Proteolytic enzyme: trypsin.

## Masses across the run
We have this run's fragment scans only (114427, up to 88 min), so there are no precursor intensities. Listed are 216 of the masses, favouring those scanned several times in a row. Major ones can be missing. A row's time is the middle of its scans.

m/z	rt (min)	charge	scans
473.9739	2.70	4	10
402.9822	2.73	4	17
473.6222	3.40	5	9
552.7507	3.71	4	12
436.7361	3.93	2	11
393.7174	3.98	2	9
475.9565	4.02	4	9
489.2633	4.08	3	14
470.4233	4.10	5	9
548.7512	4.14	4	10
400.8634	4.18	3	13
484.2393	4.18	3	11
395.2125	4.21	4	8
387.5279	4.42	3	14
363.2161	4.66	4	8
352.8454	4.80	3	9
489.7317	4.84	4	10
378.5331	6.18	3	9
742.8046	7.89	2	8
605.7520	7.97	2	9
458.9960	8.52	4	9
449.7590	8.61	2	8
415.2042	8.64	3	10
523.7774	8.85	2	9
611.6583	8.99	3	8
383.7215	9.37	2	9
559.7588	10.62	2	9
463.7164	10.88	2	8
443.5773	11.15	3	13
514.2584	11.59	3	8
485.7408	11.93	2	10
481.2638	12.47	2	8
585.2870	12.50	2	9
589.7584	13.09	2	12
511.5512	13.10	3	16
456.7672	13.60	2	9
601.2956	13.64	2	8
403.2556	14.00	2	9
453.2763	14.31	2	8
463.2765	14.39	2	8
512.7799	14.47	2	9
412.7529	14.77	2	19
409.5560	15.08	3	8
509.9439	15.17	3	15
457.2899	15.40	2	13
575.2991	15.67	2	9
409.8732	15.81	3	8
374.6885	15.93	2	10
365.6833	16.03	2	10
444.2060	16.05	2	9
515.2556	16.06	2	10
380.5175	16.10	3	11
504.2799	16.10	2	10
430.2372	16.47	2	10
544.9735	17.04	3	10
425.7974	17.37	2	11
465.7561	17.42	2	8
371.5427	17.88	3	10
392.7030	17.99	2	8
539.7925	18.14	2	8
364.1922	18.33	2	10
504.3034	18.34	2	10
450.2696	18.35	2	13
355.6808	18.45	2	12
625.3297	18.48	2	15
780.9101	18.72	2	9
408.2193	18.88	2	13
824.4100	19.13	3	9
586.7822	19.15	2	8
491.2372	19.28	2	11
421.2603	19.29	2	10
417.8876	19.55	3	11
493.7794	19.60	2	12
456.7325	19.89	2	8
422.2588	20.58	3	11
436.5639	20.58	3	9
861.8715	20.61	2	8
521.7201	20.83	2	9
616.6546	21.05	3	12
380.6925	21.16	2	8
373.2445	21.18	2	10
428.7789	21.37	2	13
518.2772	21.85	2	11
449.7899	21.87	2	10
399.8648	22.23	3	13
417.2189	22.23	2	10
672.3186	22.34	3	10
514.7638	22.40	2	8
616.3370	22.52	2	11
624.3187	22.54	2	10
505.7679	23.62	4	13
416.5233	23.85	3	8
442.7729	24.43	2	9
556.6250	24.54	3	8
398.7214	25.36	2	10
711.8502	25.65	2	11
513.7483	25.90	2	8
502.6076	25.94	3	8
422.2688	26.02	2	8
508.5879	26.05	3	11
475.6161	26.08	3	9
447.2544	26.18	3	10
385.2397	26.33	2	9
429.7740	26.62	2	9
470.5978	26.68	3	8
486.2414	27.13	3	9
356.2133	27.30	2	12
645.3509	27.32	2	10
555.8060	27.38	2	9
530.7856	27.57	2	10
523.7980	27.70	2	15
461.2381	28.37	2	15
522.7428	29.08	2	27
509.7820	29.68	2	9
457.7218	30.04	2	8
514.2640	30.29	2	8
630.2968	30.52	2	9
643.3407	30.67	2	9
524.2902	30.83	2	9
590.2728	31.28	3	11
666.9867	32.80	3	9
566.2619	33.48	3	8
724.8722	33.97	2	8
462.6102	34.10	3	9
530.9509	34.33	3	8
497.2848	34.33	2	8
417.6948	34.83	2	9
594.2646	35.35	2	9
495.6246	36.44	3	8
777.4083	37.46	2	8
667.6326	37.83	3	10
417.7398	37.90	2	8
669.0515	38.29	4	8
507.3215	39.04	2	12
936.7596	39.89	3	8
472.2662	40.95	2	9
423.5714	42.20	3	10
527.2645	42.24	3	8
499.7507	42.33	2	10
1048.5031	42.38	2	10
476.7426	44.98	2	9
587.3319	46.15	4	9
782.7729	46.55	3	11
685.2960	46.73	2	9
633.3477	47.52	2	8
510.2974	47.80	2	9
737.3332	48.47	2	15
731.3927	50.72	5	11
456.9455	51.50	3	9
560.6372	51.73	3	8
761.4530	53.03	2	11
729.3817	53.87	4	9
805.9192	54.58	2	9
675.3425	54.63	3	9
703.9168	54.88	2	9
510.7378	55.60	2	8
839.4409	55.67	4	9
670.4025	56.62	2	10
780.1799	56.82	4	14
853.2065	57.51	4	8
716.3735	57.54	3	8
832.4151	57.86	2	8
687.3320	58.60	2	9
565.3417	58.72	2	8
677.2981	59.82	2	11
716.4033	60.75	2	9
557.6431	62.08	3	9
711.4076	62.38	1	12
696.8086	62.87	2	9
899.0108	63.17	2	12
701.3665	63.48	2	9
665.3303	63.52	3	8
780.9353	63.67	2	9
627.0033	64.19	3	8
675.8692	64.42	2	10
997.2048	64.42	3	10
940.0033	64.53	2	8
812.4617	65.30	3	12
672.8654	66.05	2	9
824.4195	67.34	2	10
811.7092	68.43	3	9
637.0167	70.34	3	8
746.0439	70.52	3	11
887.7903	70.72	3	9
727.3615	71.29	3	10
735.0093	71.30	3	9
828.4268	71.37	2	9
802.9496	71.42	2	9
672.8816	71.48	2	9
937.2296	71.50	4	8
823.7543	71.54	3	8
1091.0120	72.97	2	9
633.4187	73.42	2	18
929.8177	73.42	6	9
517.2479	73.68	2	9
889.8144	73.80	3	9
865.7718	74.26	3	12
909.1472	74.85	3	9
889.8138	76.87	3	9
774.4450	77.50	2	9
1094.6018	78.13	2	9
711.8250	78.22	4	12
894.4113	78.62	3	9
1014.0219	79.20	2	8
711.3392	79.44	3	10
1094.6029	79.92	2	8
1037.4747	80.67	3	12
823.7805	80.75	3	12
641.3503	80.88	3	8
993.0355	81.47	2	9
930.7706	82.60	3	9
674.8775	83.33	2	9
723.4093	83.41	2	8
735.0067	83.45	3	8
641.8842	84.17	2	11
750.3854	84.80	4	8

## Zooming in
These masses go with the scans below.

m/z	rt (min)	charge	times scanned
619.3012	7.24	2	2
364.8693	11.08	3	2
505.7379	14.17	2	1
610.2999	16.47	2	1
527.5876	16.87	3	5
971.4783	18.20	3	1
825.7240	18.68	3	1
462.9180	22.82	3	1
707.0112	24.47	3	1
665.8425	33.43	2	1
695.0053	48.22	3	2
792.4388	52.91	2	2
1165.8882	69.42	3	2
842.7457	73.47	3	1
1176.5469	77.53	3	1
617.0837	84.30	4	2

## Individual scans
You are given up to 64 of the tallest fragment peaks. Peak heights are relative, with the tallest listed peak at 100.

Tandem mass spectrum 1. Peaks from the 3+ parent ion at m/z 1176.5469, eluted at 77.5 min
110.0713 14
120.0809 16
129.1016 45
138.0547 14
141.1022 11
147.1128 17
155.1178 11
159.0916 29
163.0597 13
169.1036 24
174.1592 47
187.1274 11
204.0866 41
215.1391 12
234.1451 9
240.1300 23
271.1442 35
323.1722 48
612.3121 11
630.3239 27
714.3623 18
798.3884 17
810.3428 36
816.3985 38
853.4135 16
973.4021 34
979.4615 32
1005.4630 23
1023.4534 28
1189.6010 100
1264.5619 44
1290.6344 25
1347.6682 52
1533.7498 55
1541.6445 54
Fragment matches: no assignments
Peptide call: no reliable match

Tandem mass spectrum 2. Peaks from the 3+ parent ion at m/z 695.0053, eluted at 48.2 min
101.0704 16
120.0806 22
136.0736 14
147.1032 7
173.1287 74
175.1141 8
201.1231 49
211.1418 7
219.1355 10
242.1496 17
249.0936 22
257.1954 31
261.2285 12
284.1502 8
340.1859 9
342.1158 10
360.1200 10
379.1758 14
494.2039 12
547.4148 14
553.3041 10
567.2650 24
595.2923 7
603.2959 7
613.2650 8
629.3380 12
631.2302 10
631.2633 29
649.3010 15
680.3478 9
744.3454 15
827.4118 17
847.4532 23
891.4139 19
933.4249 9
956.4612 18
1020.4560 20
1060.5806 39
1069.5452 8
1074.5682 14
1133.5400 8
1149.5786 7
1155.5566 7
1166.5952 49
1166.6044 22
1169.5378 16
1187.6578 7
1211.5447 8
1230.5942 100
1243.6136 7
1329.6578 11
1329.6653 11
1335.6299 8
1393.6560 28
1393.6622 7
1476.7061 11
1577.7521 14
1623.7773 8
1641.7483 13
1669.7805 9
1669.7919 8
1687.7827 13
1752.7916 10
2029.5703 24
Fragment matches: 101.0704 -> Q immonium | 120.0806 -> F immonium | 136.0736 -> Y immonium | 173.1287 -> a2 | 201.1231 -> b2 | 211.1418 -> internal PI | 242.1496 -> internal LQ | 340.1859 -> internal PIE | 379.1758 -> y3 | 494.2039 -> y4 | 567.2650 -> y5-CH4SO | 631.2633 -> y5 | 680.3478 -> y6-CH4SO | 744.3454 -> y6 | 827.4118 -> y7-CH4SO | 891.4139 -> y7 | 956.4612 -> y8-CH4SO | 1020.4560 -> y8 | 1069.5452 -> y9-CH4SO | 1133.5400 -> y9 | 1166.5952 -> y10-CH4SO | 1230.5942 -> y10 | 1329.6578 -> y11-CH4SO | 1393.6560 -> y11 | 1641.7483 -> y13
Peptide call: SLLQTM[+15.9949]YPIEFIHDGM[+15.9949]R
Confidence: 0.99
Runners-up: none in contention

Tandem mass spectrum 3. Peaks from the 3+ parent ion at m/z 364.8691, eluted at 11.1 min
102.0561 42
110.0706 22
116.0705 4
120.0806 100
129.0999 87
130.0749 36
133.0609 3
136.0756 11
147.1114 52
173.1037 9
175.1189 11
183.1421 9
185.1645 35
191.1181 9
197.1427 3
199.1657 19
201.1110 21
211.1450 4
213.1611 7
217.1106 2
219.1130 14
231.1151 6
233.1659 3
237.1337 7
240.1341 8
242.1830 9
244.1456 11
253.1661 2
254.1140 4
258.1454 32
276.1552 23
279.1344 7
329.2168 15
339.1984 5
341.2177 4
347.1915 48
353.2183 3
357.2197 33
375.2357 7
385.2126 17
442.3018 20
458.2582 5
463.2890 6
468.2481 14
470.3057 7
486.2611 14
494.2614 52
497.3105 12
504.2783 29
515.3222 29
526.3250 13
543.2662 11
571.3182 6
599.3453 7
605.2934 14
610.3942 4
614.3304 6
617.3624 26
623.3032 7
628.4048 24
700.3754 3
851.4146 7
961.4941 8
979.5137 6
Fragment matches: 102.0561 -> E immonium | 120.0806 -> F immonium | 147.1114 -> y1 | 242.1830 -> b2 | 258.1454 -> y2-H2O | 276.1552 -> y2 | 329.2168 -> a3 | 339.1984 -> b3-H2O | 347.1915 -> y3 | 357.2197 -> b3 | 442.3018 -> a4 | 470.3057 -> b4 | 494.2614 -> y4 | 599.3453 -> b5 | 605.2934 -> y5-H2O | 623.3032 -> y5 | 851.4146 -> y7 | 961.4941 -> y8-H2O | 979.5137 -> y8
Peptide call: LKDIEFAEK
Confidence: 0.99
Runners-up: none in contention

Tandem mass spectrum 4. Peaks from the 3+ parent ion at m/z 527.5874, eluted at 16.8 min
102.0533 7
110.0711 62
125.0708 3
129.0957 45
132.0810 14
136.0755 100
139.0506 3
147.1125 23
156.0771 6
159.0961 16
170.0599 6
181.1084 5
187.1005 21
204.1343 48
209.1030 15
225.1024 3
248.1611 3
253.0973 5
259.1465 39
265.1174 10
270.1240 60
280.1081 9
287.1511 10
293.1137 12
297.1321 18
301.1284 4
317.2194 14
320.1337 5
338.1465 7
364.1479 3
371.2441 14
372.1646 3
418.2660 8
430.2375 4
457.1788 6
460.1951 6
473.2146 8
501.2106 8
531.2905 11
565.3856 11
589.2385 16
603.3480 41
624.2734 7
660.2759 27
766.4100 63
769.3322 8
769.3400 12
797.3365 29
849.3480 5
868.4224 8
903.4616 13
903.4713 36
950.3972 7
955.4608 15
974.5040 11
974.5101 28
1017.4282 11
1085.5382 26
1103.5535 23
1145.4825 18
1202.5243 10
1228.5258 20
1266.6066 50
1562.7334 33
Fragment matches: 110.0711 -> H immonium | 136.0755 -> Y immonium | 147.1125 -> y1 | 181.1084 -> internal AH-CO | 204.1343 -> y2 | 209.1030 -> internal AH | 265.1174 -> internal YE-CO | 287.1511 -> a2 | 293.1137 -> internal YE | 297.1321 -> b2-H2O | 301.1284 -> internal HY | 317.2194 -> y3 | 320.1337 -> internal EAH-H2O | 338.1465 -> internal EAH | 364.1479 -> internal YEA | 372.1646 -> internal AHY | 418.2660 -> y4 | 460.1951 -> b3-H2O | 501.2106 -> internal YEAH | 589.2385 -> b4-H2O | 603.3480 -> y6 | 660.2759 -> b5-H2O | 766.4100 -> y7 | 797.3365 -> b6-H2O | 903.4713 -> y8 | 974.5040 -> y9 | 1017.4282 -> b8-H2O | 1085.5382 -> y10-H2O | 1103.5535 -> y10 | 1145.4825 -> b9-H2O | 1266.6066 -> y11
Peptide call: QWYEAHYGQTLGK
Confidence: 0.99
Runners-up: none in contention

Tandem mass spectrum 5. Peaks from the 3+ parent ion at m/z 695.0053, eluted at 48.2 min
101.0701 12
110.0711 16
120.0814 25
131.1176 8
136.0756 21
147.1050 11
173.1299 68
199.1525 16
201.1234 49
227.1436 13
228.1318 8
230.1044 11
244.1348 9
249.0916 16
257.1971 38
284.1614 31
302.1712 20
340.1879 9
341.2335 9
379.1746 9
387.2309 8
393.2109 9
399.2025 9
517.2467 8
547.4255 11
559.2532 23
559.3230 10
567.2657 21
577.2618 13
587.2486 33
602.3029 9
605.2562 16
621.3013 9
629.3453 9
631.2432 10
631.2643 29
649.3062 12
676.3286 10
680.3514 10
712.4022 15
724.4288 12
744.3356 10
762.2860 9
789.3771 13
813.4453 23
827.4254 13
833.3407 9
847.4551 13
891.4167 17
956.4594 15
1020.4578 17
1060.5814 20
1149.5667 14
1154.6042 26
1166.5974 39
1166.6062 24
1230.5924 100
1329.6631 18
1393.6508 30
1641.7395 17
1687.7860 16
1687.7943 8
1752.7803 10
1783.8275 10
Same precursor as scan 2 and at about the same time. The peaks in common include that scan's y3, y5, y6, y7, y8, y10, y11 and y13.
Fragment matches: 101.0701 -> Q immonium | 110.0711 -> H immonium | 120.0814 -> F immonium | 136.0756 -> Y immonium | 173.1299 -> a2 | 201.1234 -> b2 | 340.1879 -> internal PIE | 379.1746 -> y3 | 567.2657 -> y9++ | 631.2643 -> y5 | 680.3514 -> y6-CH4SO | 744.3356 -> y6 | 891.4167 -> y7 | 956.4594 -> y8-CH4SO | 1020.4578 -> y8 | 1166.5974 -> y10-CH4SO | 1230.5924 -> y10 | 1329.6631 -> y11-CH4SO | 1393.6508 -> y11 | 1641.7395 -> y13 | 1687.7943 -> b14-NH3 | 1752.7803 -> y14-NH3
Peptide call: SLLQTM[+15.9949]YPIEFIHDGM[+15.9949]R
Confidence: 0.99
Runners-up: none in contention

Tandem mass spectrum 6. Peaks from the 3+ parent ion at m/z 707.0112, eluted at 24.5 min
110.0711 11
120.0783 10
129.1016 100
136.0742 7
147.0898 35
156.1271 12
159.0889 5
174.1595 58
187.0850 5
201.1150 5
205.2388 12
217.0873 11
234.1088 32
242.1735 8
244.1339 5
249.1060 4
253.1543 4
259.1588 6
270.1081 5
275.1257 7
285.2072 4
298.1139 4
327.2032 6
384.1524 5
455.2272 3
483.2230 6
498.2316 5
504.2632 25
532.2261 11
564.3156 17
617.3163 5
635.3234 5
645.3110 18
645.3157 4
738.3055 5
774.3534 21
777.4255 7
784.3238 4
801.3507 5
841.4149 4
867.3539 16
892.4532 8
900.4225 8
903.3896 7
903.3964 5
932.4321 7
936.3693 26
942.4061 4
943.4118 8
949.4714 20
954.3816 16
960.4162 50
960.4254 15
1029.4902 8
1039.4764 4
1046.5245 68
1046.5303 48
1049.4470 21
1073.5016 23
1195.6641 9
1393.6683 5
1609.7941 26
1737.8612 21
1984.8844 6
Fragment matches: 110.0711 -> H immonium | 129.1016 -> y1-H2O | 270.1081 -> internal PGD | 275.1257 -> b2 | 384.1524 -> internal PGDN | 483.2230 -> internal PGDNV | 532.2261 -> b4 | 564.3156 -> y5 | 617.3163 -> a5 | 645.3110 -> b5 | 774.3534 -> b6 | 777.4255 -> y7 | 892.4532 -> y8 | 903.3964 -> b7 | 942.4061 -> b8-H2O | 949.4714 -> y9 | 960.4162 -> b8 | 1046.5245 -> y10 | 1073.5016 -> b9
Peptide call: HHEQLEEGLPGDNVGFNVK
Confidence: 0.99
Runners-up: none in contention

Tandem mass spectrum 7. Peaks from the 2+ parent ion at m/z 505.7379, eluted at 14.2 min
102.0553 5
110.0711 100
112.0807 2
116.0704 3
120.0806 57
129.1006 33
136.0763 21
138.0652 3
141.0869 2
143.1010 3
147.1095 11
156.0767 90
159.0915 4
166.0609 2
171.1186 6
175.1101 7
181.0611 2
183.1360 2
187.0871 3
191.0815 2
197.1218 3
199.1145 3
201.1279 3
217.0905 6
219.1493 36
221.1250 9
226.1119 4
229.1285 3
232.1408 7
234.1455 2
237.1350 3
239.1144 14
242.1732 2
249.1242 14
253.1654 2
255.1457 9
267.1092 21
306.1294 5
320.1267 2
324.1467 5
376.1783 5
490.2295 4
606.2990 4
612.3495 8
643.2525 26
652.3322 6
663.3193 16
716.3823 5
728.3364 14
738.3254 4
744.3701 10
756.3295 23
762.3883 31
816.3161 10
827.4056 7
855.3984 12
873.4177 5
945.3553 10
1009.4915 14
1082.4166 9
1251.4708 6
Fragment matches: 102.0553 -> E immonium | 110.0711 -> H immonium | 120.0806 -> F immonium | 138.0652 -> y1-H2O | 156.0767 -> y1 | 191.0815 -> b4++ | 237.1350 -> y2-H2O | 239.1144 -> a2 | 255.1457 -> y2 | 267.1092 -> b2 | 320.1267 -> internal GFD | 643.2525 -> b6 | 728.3364 -> a7 | 738.3254 -> b7-H2O | 744.3701 -> y7 | 756.3295 -> b7 | 827.4056 -> a8 | 855.3984 -> b8 | 873.4177 -> y8
Peptide call: HEGGFDLVH
Confidence: 0.99
Runners-up: none in contention

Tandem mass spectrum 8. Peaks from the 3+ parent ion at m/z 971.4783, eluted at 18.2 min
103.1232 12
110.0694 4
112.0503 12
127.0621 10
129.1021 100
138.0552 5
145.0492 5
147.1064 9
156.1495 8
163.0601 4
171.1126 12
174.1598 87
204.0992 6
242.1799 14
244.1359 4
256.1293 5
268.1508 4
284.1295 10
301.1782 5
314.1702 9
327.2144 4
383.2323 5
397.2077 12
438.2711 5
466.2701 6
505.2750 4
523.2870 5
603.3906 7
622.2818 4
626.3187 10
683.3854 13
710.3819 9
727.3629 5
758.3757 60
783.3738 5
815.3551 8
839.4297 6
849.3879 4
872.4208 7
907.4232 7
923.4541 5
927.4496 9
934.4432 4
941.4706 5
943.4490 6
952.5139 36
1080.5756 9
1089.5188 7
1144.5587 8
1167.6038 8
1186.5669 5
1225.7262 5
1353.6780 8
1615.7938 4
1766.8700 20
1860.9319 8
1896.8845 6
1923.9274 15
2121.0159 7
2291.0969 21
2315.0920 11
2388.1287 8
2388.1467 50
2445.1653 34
Fragment matches: no assignments
Peptide call: unassigned

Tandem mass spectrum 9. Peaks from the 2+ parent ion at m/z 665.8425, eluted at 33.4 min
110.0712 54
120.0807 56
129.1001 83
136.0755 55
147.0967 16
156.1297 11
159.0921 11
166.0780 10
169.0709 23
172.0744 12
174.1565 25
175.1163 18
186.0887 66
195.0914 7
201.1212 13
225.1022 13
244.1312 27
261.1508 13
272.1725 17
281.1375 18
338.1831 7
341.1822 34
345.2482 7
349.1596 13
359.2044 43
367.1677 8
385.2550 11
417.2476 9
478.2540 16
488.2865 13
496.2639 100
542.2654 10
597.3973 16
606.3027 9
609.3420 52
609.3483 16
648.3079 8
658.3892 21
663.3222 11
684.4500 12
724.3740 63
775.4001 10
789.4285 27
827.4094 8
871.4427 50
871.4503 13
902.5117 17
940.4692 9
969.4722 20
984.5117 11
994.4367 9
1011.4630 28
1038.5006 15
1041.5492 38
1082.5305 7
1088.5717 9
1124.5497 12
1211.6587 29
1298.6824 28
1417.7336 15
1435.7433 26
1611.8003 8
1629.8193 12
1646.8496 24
Fragment matches: 172.0744 -> b2 | 225.1022 -> b3-H2O | 244.1312 -> y3-NH3 | 261.1508 -> y3 | 417.2476 -> y5 | 488.2865 -> y6 | 542.2654 -> b6 | 658.3892 -> y8 | 789.4285 -> y9 | 902.5117 -> y10 | 1088.5717 -> y12
Peptide call: GNAGEIMGIAGVGGK
Confidence: 0.90
Runners-up: none in contention

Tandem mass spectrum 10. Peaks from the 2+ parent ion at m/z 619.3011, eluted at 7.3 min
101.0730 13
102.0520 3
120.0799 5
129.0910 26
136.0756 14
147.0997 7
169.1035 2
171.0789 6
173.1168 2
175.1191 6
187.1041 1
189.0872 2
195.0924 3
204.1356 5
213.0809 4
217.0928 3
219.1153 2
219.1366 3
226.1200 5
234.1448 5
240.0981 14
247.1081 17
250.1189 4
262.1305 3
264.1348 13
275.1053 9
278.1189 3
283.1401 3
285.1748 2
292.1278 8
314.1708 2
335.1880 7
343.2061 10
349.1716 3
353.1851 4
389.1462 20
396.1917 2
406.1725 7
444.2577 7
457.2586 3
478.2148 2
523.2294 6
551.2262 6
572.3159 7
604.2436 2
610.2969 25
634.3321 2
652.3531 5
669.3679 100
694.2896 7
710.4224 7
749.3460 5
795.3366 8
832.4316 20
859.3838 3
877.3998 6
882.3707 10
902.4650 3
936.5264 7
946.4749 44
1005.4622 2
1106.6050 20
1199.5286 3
Fragment matches: 136.0756 -> Y immonium | 175.1191 -> y1 | 226.1200 -> internal PQ | 264.1348 -> a2 | 275.1053 -> b2-NH3 | 292.1278 -> b2 | 335.1880 -> y6++ | 343.2061 -> y3 | 389.1462 -> b3-NH3 | 406.1725 -> b3 | 444.2577 -> y4 | 551.2262 -> b4-H2O | 572.3159 -> y5 | 610.2969 -> precursor-H2O++ | 669.3679 -> y6 | 832.4316 -> y7 | 946.4749 -> y8
Peptide call: QYNYPQTPAR
Confidence: 0.99
Runners-up: none in contention

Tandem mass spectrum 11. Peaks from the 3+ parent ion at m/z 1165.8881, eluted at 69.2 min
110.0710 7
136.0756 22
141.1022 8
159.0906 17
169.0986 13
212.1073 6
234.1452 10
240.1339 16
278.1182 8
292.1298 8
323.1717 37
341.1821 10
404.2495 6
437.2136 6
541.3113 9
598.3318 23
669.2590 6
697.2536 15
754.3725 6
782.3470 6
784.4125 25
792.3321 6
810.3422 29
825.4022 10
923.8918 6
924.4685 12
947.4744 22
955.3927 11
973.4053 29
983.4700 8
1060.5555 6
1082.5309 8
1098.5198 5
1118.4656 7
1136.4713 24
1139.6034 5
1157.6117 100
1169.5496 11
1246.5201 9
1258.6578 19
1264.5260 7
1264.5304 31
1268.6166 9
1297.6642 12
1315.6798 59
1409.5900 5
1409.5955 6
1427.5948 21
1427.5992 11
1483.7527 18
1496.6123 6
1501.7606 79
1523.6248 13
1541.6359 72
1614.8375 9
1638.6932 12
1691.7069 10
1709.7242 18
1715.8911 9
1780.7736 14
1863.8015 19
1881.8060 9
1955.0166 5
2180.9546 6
Fragment matches: 110.0710 -> H immonium | 136.0756 -> Y immonium | 141.1022 -> internal PA-CO | 159.0906 -> W immonium | 169.0986 -> internal PA | 234.1452 -> y2 | 240.1339 -> internal PAA | 292.1298 -> internal YQ | 341.1821 -> internal PAAT | 404.2495 -> y4 | 541.3113 -> y5 | 598.3318 -> y6 | 669.2590 -> a5 | 697.2536 -> b5 | 754.3725 -> internal PLYWGH | 782.3470 -> a6 | 784.4125 -> y7 | 792.3321 -> b6-H2O | 810.3422 -> b6 | 947.4744 -> y8 | 955.3927 -> b7-H2O | 973.4053 -> b7 | 1060.5555 -> y9 | 1118.4656 -> b8-H2O | 1136.4713 -> b8 | 1139.6034 -> y10-H2O | 1157.6117 -> y10 | 1246.5201 -> b9-H2O | 1258.6578 -> y11 | 1264.5260 -> b9 | 1297.6642 -> y12-H2O | 1315.6798 -> y12 | 1409.5900 -> b10-H2O | 1427.5948 -> b10 | 1483.7527 -> y13-H2O | 1501.7606 -> y13 | 1523.6248 -> b11-H2O | 1541.6359 -> b11 | 1614.8375 -> y14 | 1638.6932 -> b12 | 1691.7069 -> b13-H2O | 1709.7242 -> b13 | 1715.8911 -> y15 | 1780.7736 -> b14 | 1863.8015 -> b15-H2O | 1881.8060 -> b15 | 1955.0166 -> y18 | 2180.9546 -> b17
Peptide call: EEDWHLYYQYNPAATIWGTPLYWGHAVSK
Confidence: 0.99
Runners-up: none in contention

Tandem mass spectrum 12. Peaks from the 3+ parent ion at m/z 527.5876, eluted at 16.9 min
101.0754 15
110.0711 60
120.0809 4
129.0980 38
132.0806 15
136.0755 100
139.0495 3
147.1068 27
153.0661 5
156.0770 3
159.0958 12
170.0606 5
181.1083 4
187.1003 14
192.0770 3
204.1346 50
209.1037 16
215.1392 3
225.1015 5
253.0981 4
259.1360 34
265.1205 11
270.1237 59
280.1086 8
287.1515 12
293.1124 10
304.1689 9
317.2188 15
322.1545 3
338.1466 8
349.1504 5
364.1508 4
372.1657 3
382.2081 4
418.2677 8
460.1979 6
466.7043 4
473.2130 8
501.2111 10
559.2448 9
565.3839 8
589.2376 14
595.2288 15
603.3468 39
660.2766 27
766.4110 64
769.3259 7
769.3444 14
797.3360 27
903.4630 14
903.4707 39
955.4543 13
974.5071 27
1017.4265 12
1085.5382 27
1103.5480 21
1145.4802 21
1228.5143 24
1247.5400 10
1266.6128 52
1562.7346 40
Same precursor as scan 4 and at about the same time. Recurring here: that scan's y3, y4, y6, y7, y8, y9, y10 and y11.
Fragment matches: 110.0711 -> H immonium | 136.0755 -> Y immonium | 181.1083 -> internal AH-CO | 204.1346 -> y2 | 209.1037 -> internal AH | 215.1392 -> internal TL | 265.1205 -> internal YE-CO | 287.1515 -> a2 | 293.1124 -> internal YE | 317.2188 -> y3 | 338.1466 -> internal EAH | 349.1504 -> internal YGQ | 364.1508 -> internal YEA | 372.1657 -> internal AHY | 418.2677 -> y4 | 460.1979 -> b3-H2O | 501.2111 -> internal YEAH | 589.2376 -> b4-H2O | 603.3468 -> y6 | 660.2766 -> b5-H2O | 766.4110 -> y7 | 797.3360 -> b6-H2O | 903.4707 -> y8 | 974.5071 -> y9 | 1017.4265 -> b8-H2O | 1085.5382 -> y10-H2O | 1103.5480 -> y10 | 1145.4802 -> b9-H2O | 1266.6128 -> y11
Peptide call: QWYEAHYGQTLGK
Confidence: 0.99
Runners-up: none in contention

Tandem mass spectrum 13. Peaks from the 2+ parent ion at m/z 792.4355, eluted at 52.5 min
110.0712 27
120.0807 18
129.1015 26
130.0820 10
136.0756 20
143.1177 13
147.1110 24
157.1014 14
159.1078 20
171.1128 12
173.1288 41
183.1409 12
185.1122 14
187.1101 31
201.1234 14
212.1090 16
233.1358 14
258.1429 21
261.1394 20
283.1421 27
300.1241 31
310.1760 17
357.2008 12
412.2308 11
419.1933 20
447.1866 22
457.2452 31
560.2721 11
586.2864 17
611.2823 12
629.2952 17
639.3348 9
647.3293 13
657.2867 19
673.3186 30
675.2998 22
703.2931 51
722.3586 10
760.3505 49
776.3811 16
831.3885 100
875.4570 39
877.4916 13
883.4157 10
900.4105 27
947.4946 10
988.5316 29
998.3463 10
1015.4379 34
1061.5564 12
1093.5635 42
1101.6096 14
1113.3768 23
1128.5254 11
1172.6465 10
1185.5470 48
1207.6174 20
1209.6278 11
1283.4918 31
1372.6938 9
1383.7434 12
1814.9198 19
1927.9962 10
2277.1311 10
Fragment matches: 129.1015 -> y1-H2O | 147.1110 -> y1 | 173.1288 -> a2 | 201.1234 -> b2 | 647.3293 -> y6 | 776.3811 -> y7 | 875.4570 -> y8 | 988.5316 -> y9 | 1101.6096 -> y10 | 1172.6465 -> y11 | 1383.7434 -> y13
Peptide call: SIPNALLVELNDGTK
Confidence: 0.99
Runners-up: none in contention

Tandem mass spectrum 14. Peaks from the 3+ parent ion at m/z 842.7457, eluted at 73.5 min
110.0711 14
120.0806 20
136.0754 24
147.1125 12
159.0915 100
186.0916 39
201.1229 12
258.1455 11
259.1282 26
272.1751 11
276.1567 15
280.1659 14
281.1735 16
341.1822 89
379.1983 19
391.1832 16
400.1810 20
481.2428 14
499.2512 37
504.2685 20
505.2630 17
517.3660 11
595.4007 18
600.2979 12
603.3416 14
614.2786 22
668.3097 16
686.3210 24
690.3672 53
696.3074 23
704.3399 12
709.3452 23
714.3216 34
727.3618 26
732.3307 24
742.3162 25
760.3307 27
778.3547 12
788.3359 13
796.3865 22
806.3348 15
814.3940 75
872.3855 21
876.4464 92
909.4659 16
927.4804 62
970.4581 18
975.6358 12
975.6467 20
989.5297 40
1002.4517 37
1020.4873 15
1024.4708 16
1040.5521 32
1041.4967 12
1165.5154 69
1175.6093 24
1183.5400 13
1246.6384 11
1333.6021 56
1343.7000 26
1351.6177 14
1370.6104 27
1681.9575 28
Fragment matches: 110.0711 -> H immonium | 136.0754 -> Y immonium | 147.1125 -> y1 | 159.0915 -> W immonium | 258.1455 -> y2-H2O | 259.1282 -> y2-NH3 | 276.1567 -> y2 | 379.1983 -> b4-H2O | 391.1832 -> y3 | 504.2685 -> y4 | 603.3416 -> y5 | 690.3672 -> y6 | 876.4464 -> y7 | 989.5297 -> y8 | 1002.4517 -> b9-H2O | 1165.5154 -> b10-H2O | 1175.6093 -> y9 | 1183.5400 -> b10 | 1246.6384 -> y10 | 1333.6021 -> b12-H2O | 1343.7000 -> y11 | 1351.6177 -> b12
Peptide call: EPVALEDHEYPAWLWSVLDEK
Confidence: 0.99
Runners-up: none in contention

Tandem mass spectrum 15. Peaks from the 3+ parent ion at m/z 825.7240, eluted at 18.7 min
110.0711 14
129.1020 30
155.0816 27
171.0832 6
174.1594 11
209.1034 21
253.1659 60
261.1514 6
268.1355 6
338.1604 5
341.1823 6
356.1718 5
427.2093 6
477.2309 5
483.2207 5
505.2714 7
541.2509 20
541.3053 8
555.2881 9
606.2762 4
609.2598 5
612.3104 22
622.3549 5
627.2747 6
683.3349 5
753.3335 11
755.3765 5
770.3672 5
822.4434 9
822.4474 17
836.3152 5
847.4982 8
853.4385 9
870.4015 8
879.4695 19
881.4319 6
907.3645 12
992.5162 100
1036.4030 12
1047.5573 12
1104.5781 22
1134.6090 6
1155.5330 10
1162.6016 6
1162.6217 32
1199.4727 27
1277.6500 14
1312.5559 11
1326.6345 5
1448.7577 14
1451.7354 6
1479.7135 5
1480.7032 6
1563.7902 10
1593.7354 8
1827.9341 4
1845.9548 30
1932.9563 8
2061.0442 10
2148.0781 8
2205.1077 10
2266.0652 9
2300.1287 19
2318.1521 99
Fragment matches: 110.0711 -> H immonium | 129.1020 -> y1-H2O | 209.1034 -> b2 | 338.1604 -> b3-H2O | 341.1823 -> internal PDK | 356.1718 -> b3 | 427.2093 -> b4 | 477.2309 -> y4 | 541.2509 -> b5 | 606.2762 -> y5 | 622.3549 -> internal PDKPAL | 753.3335 -> b7 | 853.4385 -> a8 | 881.4319 -> b8 | 907.3645 -> y8 | 1036.4030 -> y9 | 1134.6090 -> a11 | 1155.5330 -> b21-H2O++ | 1162.6016 -> b11 | 1199.4727 -> y10 | 1312.5559 -> y11 | 1593.7354 -> y14 | 2266.0652 -> y20
Peptide call: HAFANPDKPALIYEADDESENK selected as M+1
Confidence: 0.99
Runners-up: none in contention

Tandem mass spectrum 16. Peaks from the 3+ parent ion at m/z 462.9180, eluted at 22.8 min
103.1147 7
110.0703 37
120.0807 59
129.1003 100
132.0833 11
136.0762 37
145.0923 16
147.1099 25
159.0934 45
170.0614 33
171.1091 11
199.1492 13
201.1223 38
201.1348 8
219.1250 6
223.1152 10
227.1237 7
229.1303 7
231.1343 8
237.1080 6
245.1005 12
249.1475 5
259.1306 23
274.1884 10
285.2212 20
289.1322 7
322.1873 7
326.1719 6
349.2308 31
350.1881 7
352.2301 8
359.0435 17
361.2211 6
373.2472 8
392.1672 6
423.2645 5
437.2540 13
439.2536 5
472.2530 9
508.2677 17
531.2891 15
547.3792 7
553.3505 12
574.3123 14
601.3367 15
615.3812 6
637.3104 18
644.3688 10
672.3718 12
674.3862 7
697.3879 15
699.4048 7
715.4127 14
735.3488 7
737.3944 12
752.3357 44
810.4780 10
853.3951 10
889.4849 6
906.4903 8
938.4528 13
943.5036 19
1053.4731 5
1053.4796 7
Fragment matches: 201.1223 -> a2 | 472.2530 -> y8++ | 531.2891 -> y4 | 644.3688 -> y5 | 697.3879 -> y6-H2O | 715.4127 -> y6 | 943.5036 -> y8
Peptide call: DISKPMAIENIR
Confidence: 0.65
Runners-up: none in contention

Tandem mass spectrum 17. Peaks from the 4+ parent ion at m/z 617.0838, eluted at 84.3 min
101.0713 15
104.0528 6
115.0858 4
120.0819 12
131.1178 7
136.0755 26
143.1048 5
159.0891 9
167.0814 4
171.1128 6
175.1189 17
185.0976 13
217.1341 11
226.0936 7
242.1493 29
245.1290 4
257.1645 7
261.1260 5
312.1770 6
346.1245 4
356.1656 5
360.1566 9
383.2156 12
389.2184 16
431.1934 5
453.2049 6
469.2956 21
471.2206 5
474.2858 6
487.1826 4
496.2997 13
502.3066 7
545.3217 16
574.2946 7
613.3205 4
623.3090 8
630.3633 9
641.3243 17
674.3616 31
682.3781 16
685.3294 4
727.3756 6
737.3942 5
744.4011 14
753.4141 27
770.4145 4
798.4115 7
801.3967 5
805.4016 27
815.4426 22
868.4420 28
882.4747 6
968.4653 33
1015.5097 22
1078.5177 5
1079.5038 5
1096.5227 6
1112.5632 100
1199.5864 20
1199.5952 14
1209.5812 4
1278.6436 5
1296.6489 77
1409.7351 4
Fragment matches: 101.0713 -> Q immonium | 120.0819 -> F immonium | 159.0891 -> W immonium | 171.1128 -> internal IG | 175.1189 -> y1 | 217.1341 -> internal PF-CO | 242.1493 -> b2 | 245.1290 -> internal PF | 312.1770 -> y2 | 360.1566 -> internal PFD | 383.2156 -> y3 | 389.2184 -> b3 | 431.1934 -> internal PFDA | 496.2997 -> y4 | 502.3066 -> b4 | 630.3633 -> b5 | 682.3781 -> y5 | 727.3756 -> b6-NH3 | 744.4011 -> b6 | 753.4141 -> y6 | 798.4115 -> b7-NH3 | 815.4426 -> b7 | 868.4420 -> y7 | 1015.5097 -> y8 | 1112.5632 -> y9 | 1199.5952 -> y10 | 1278.6436 -> y11-H2O | 1296.6489 -> y11 | 1409.7351 -> y12
Peptide call: LQFLQNAIGAIPSPFDAWLAHR
Confidence: 0.99
Runners-up: none in contention

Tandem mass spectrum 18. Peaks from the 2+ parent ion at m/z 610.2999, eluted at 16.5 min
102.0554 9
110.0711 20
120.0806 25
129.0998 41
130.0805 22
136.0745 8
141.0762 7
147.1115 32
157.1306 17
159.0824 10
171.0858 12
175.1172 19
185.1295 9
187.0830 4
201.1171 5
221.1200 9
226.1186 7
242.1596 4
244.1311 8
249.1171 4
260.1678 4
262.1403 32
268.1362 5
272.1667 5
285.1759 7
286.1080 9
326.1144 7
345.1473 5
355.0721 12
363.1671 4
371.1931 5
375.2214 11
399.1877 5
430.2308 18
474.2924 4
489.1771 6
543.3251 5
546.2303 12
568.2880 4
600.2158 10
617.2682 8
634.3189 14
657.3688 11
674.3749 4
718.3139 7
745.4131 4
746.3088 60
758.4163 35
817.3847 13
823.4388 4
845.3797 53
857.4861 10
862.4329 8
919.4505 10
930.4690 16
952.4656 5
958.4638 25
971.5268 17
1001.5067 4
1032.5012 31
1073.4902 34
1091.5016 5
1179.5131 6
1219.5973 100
Fragment matches: 102.0554 -> E immonium | 136.0745 -> Y immonium | 147.1115 -> y1 | 244.1311 -> y2-H2O | 262.1403 -> y2 | 375.2214 -> y3 | 474.2924 -> y4 | 546.2303 -> b4 | 617.2682 -> b5 | 674.3749 -> y6 | 718.3139 -> a6 | 746.3088 -> b6 | 817.3847 -> a7 | 845.3797 -> b7 | 930.4690 -> a8 | 952.4656 -> y8 | 958.4638 -> b8 | 1073.4902 -> b9 | 1219.5973 -> precursor
Peptide call: [-17.0265]-QRYDAEVLDK
Confidence: 0.99
Runners-up: none in contention
Another precursor seems to contribute: FTNVTNGITPR, 2+, precursor 610.33. Ions: 175.1172 -> y1 | 363.1671 -> b3 | 543.3251 -> y5 | 657.3688 -> y6 | 758.4163 -> y7 | 857.4861 -> y8 | 971.5268 -> y9

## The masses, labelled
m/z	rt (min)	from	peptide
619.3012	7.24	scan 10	QYNYPQTPAR
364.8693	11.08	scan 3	LKDIEFAEK
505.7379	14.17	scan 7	HEGGFDLVH
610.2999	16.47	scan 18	[-17.0265]-QRYDAEVLDK
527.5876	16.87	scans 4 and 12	QWYEAHYGQTLGK
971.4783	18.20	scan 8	unknown
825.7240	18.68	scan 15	HAFANPDKPALIYEADDESENK selected as M+1
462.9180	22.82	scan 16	DISKPMAIENIR (uncertain)
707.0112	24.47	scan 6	HHEQLEEGLPGDNVGFNVK
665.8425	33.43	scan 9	GNAGEIMGIAGVGGK
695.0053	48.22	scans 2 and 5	SLLQTM[+15.9949]YPIEFIHDGM[+15.9949]R
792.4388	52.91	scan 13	SIPNALLVELNDGTK
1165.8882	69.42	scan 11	EEDWHLYYQYNPAATIWGTPLYWGHAVSK
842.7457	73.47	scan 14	EPVALEDHEYPAWLWSVLDEK
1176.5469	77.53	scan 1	unknown
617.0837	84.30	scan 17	LQFLQNAIGAIPSPFDAWLAHR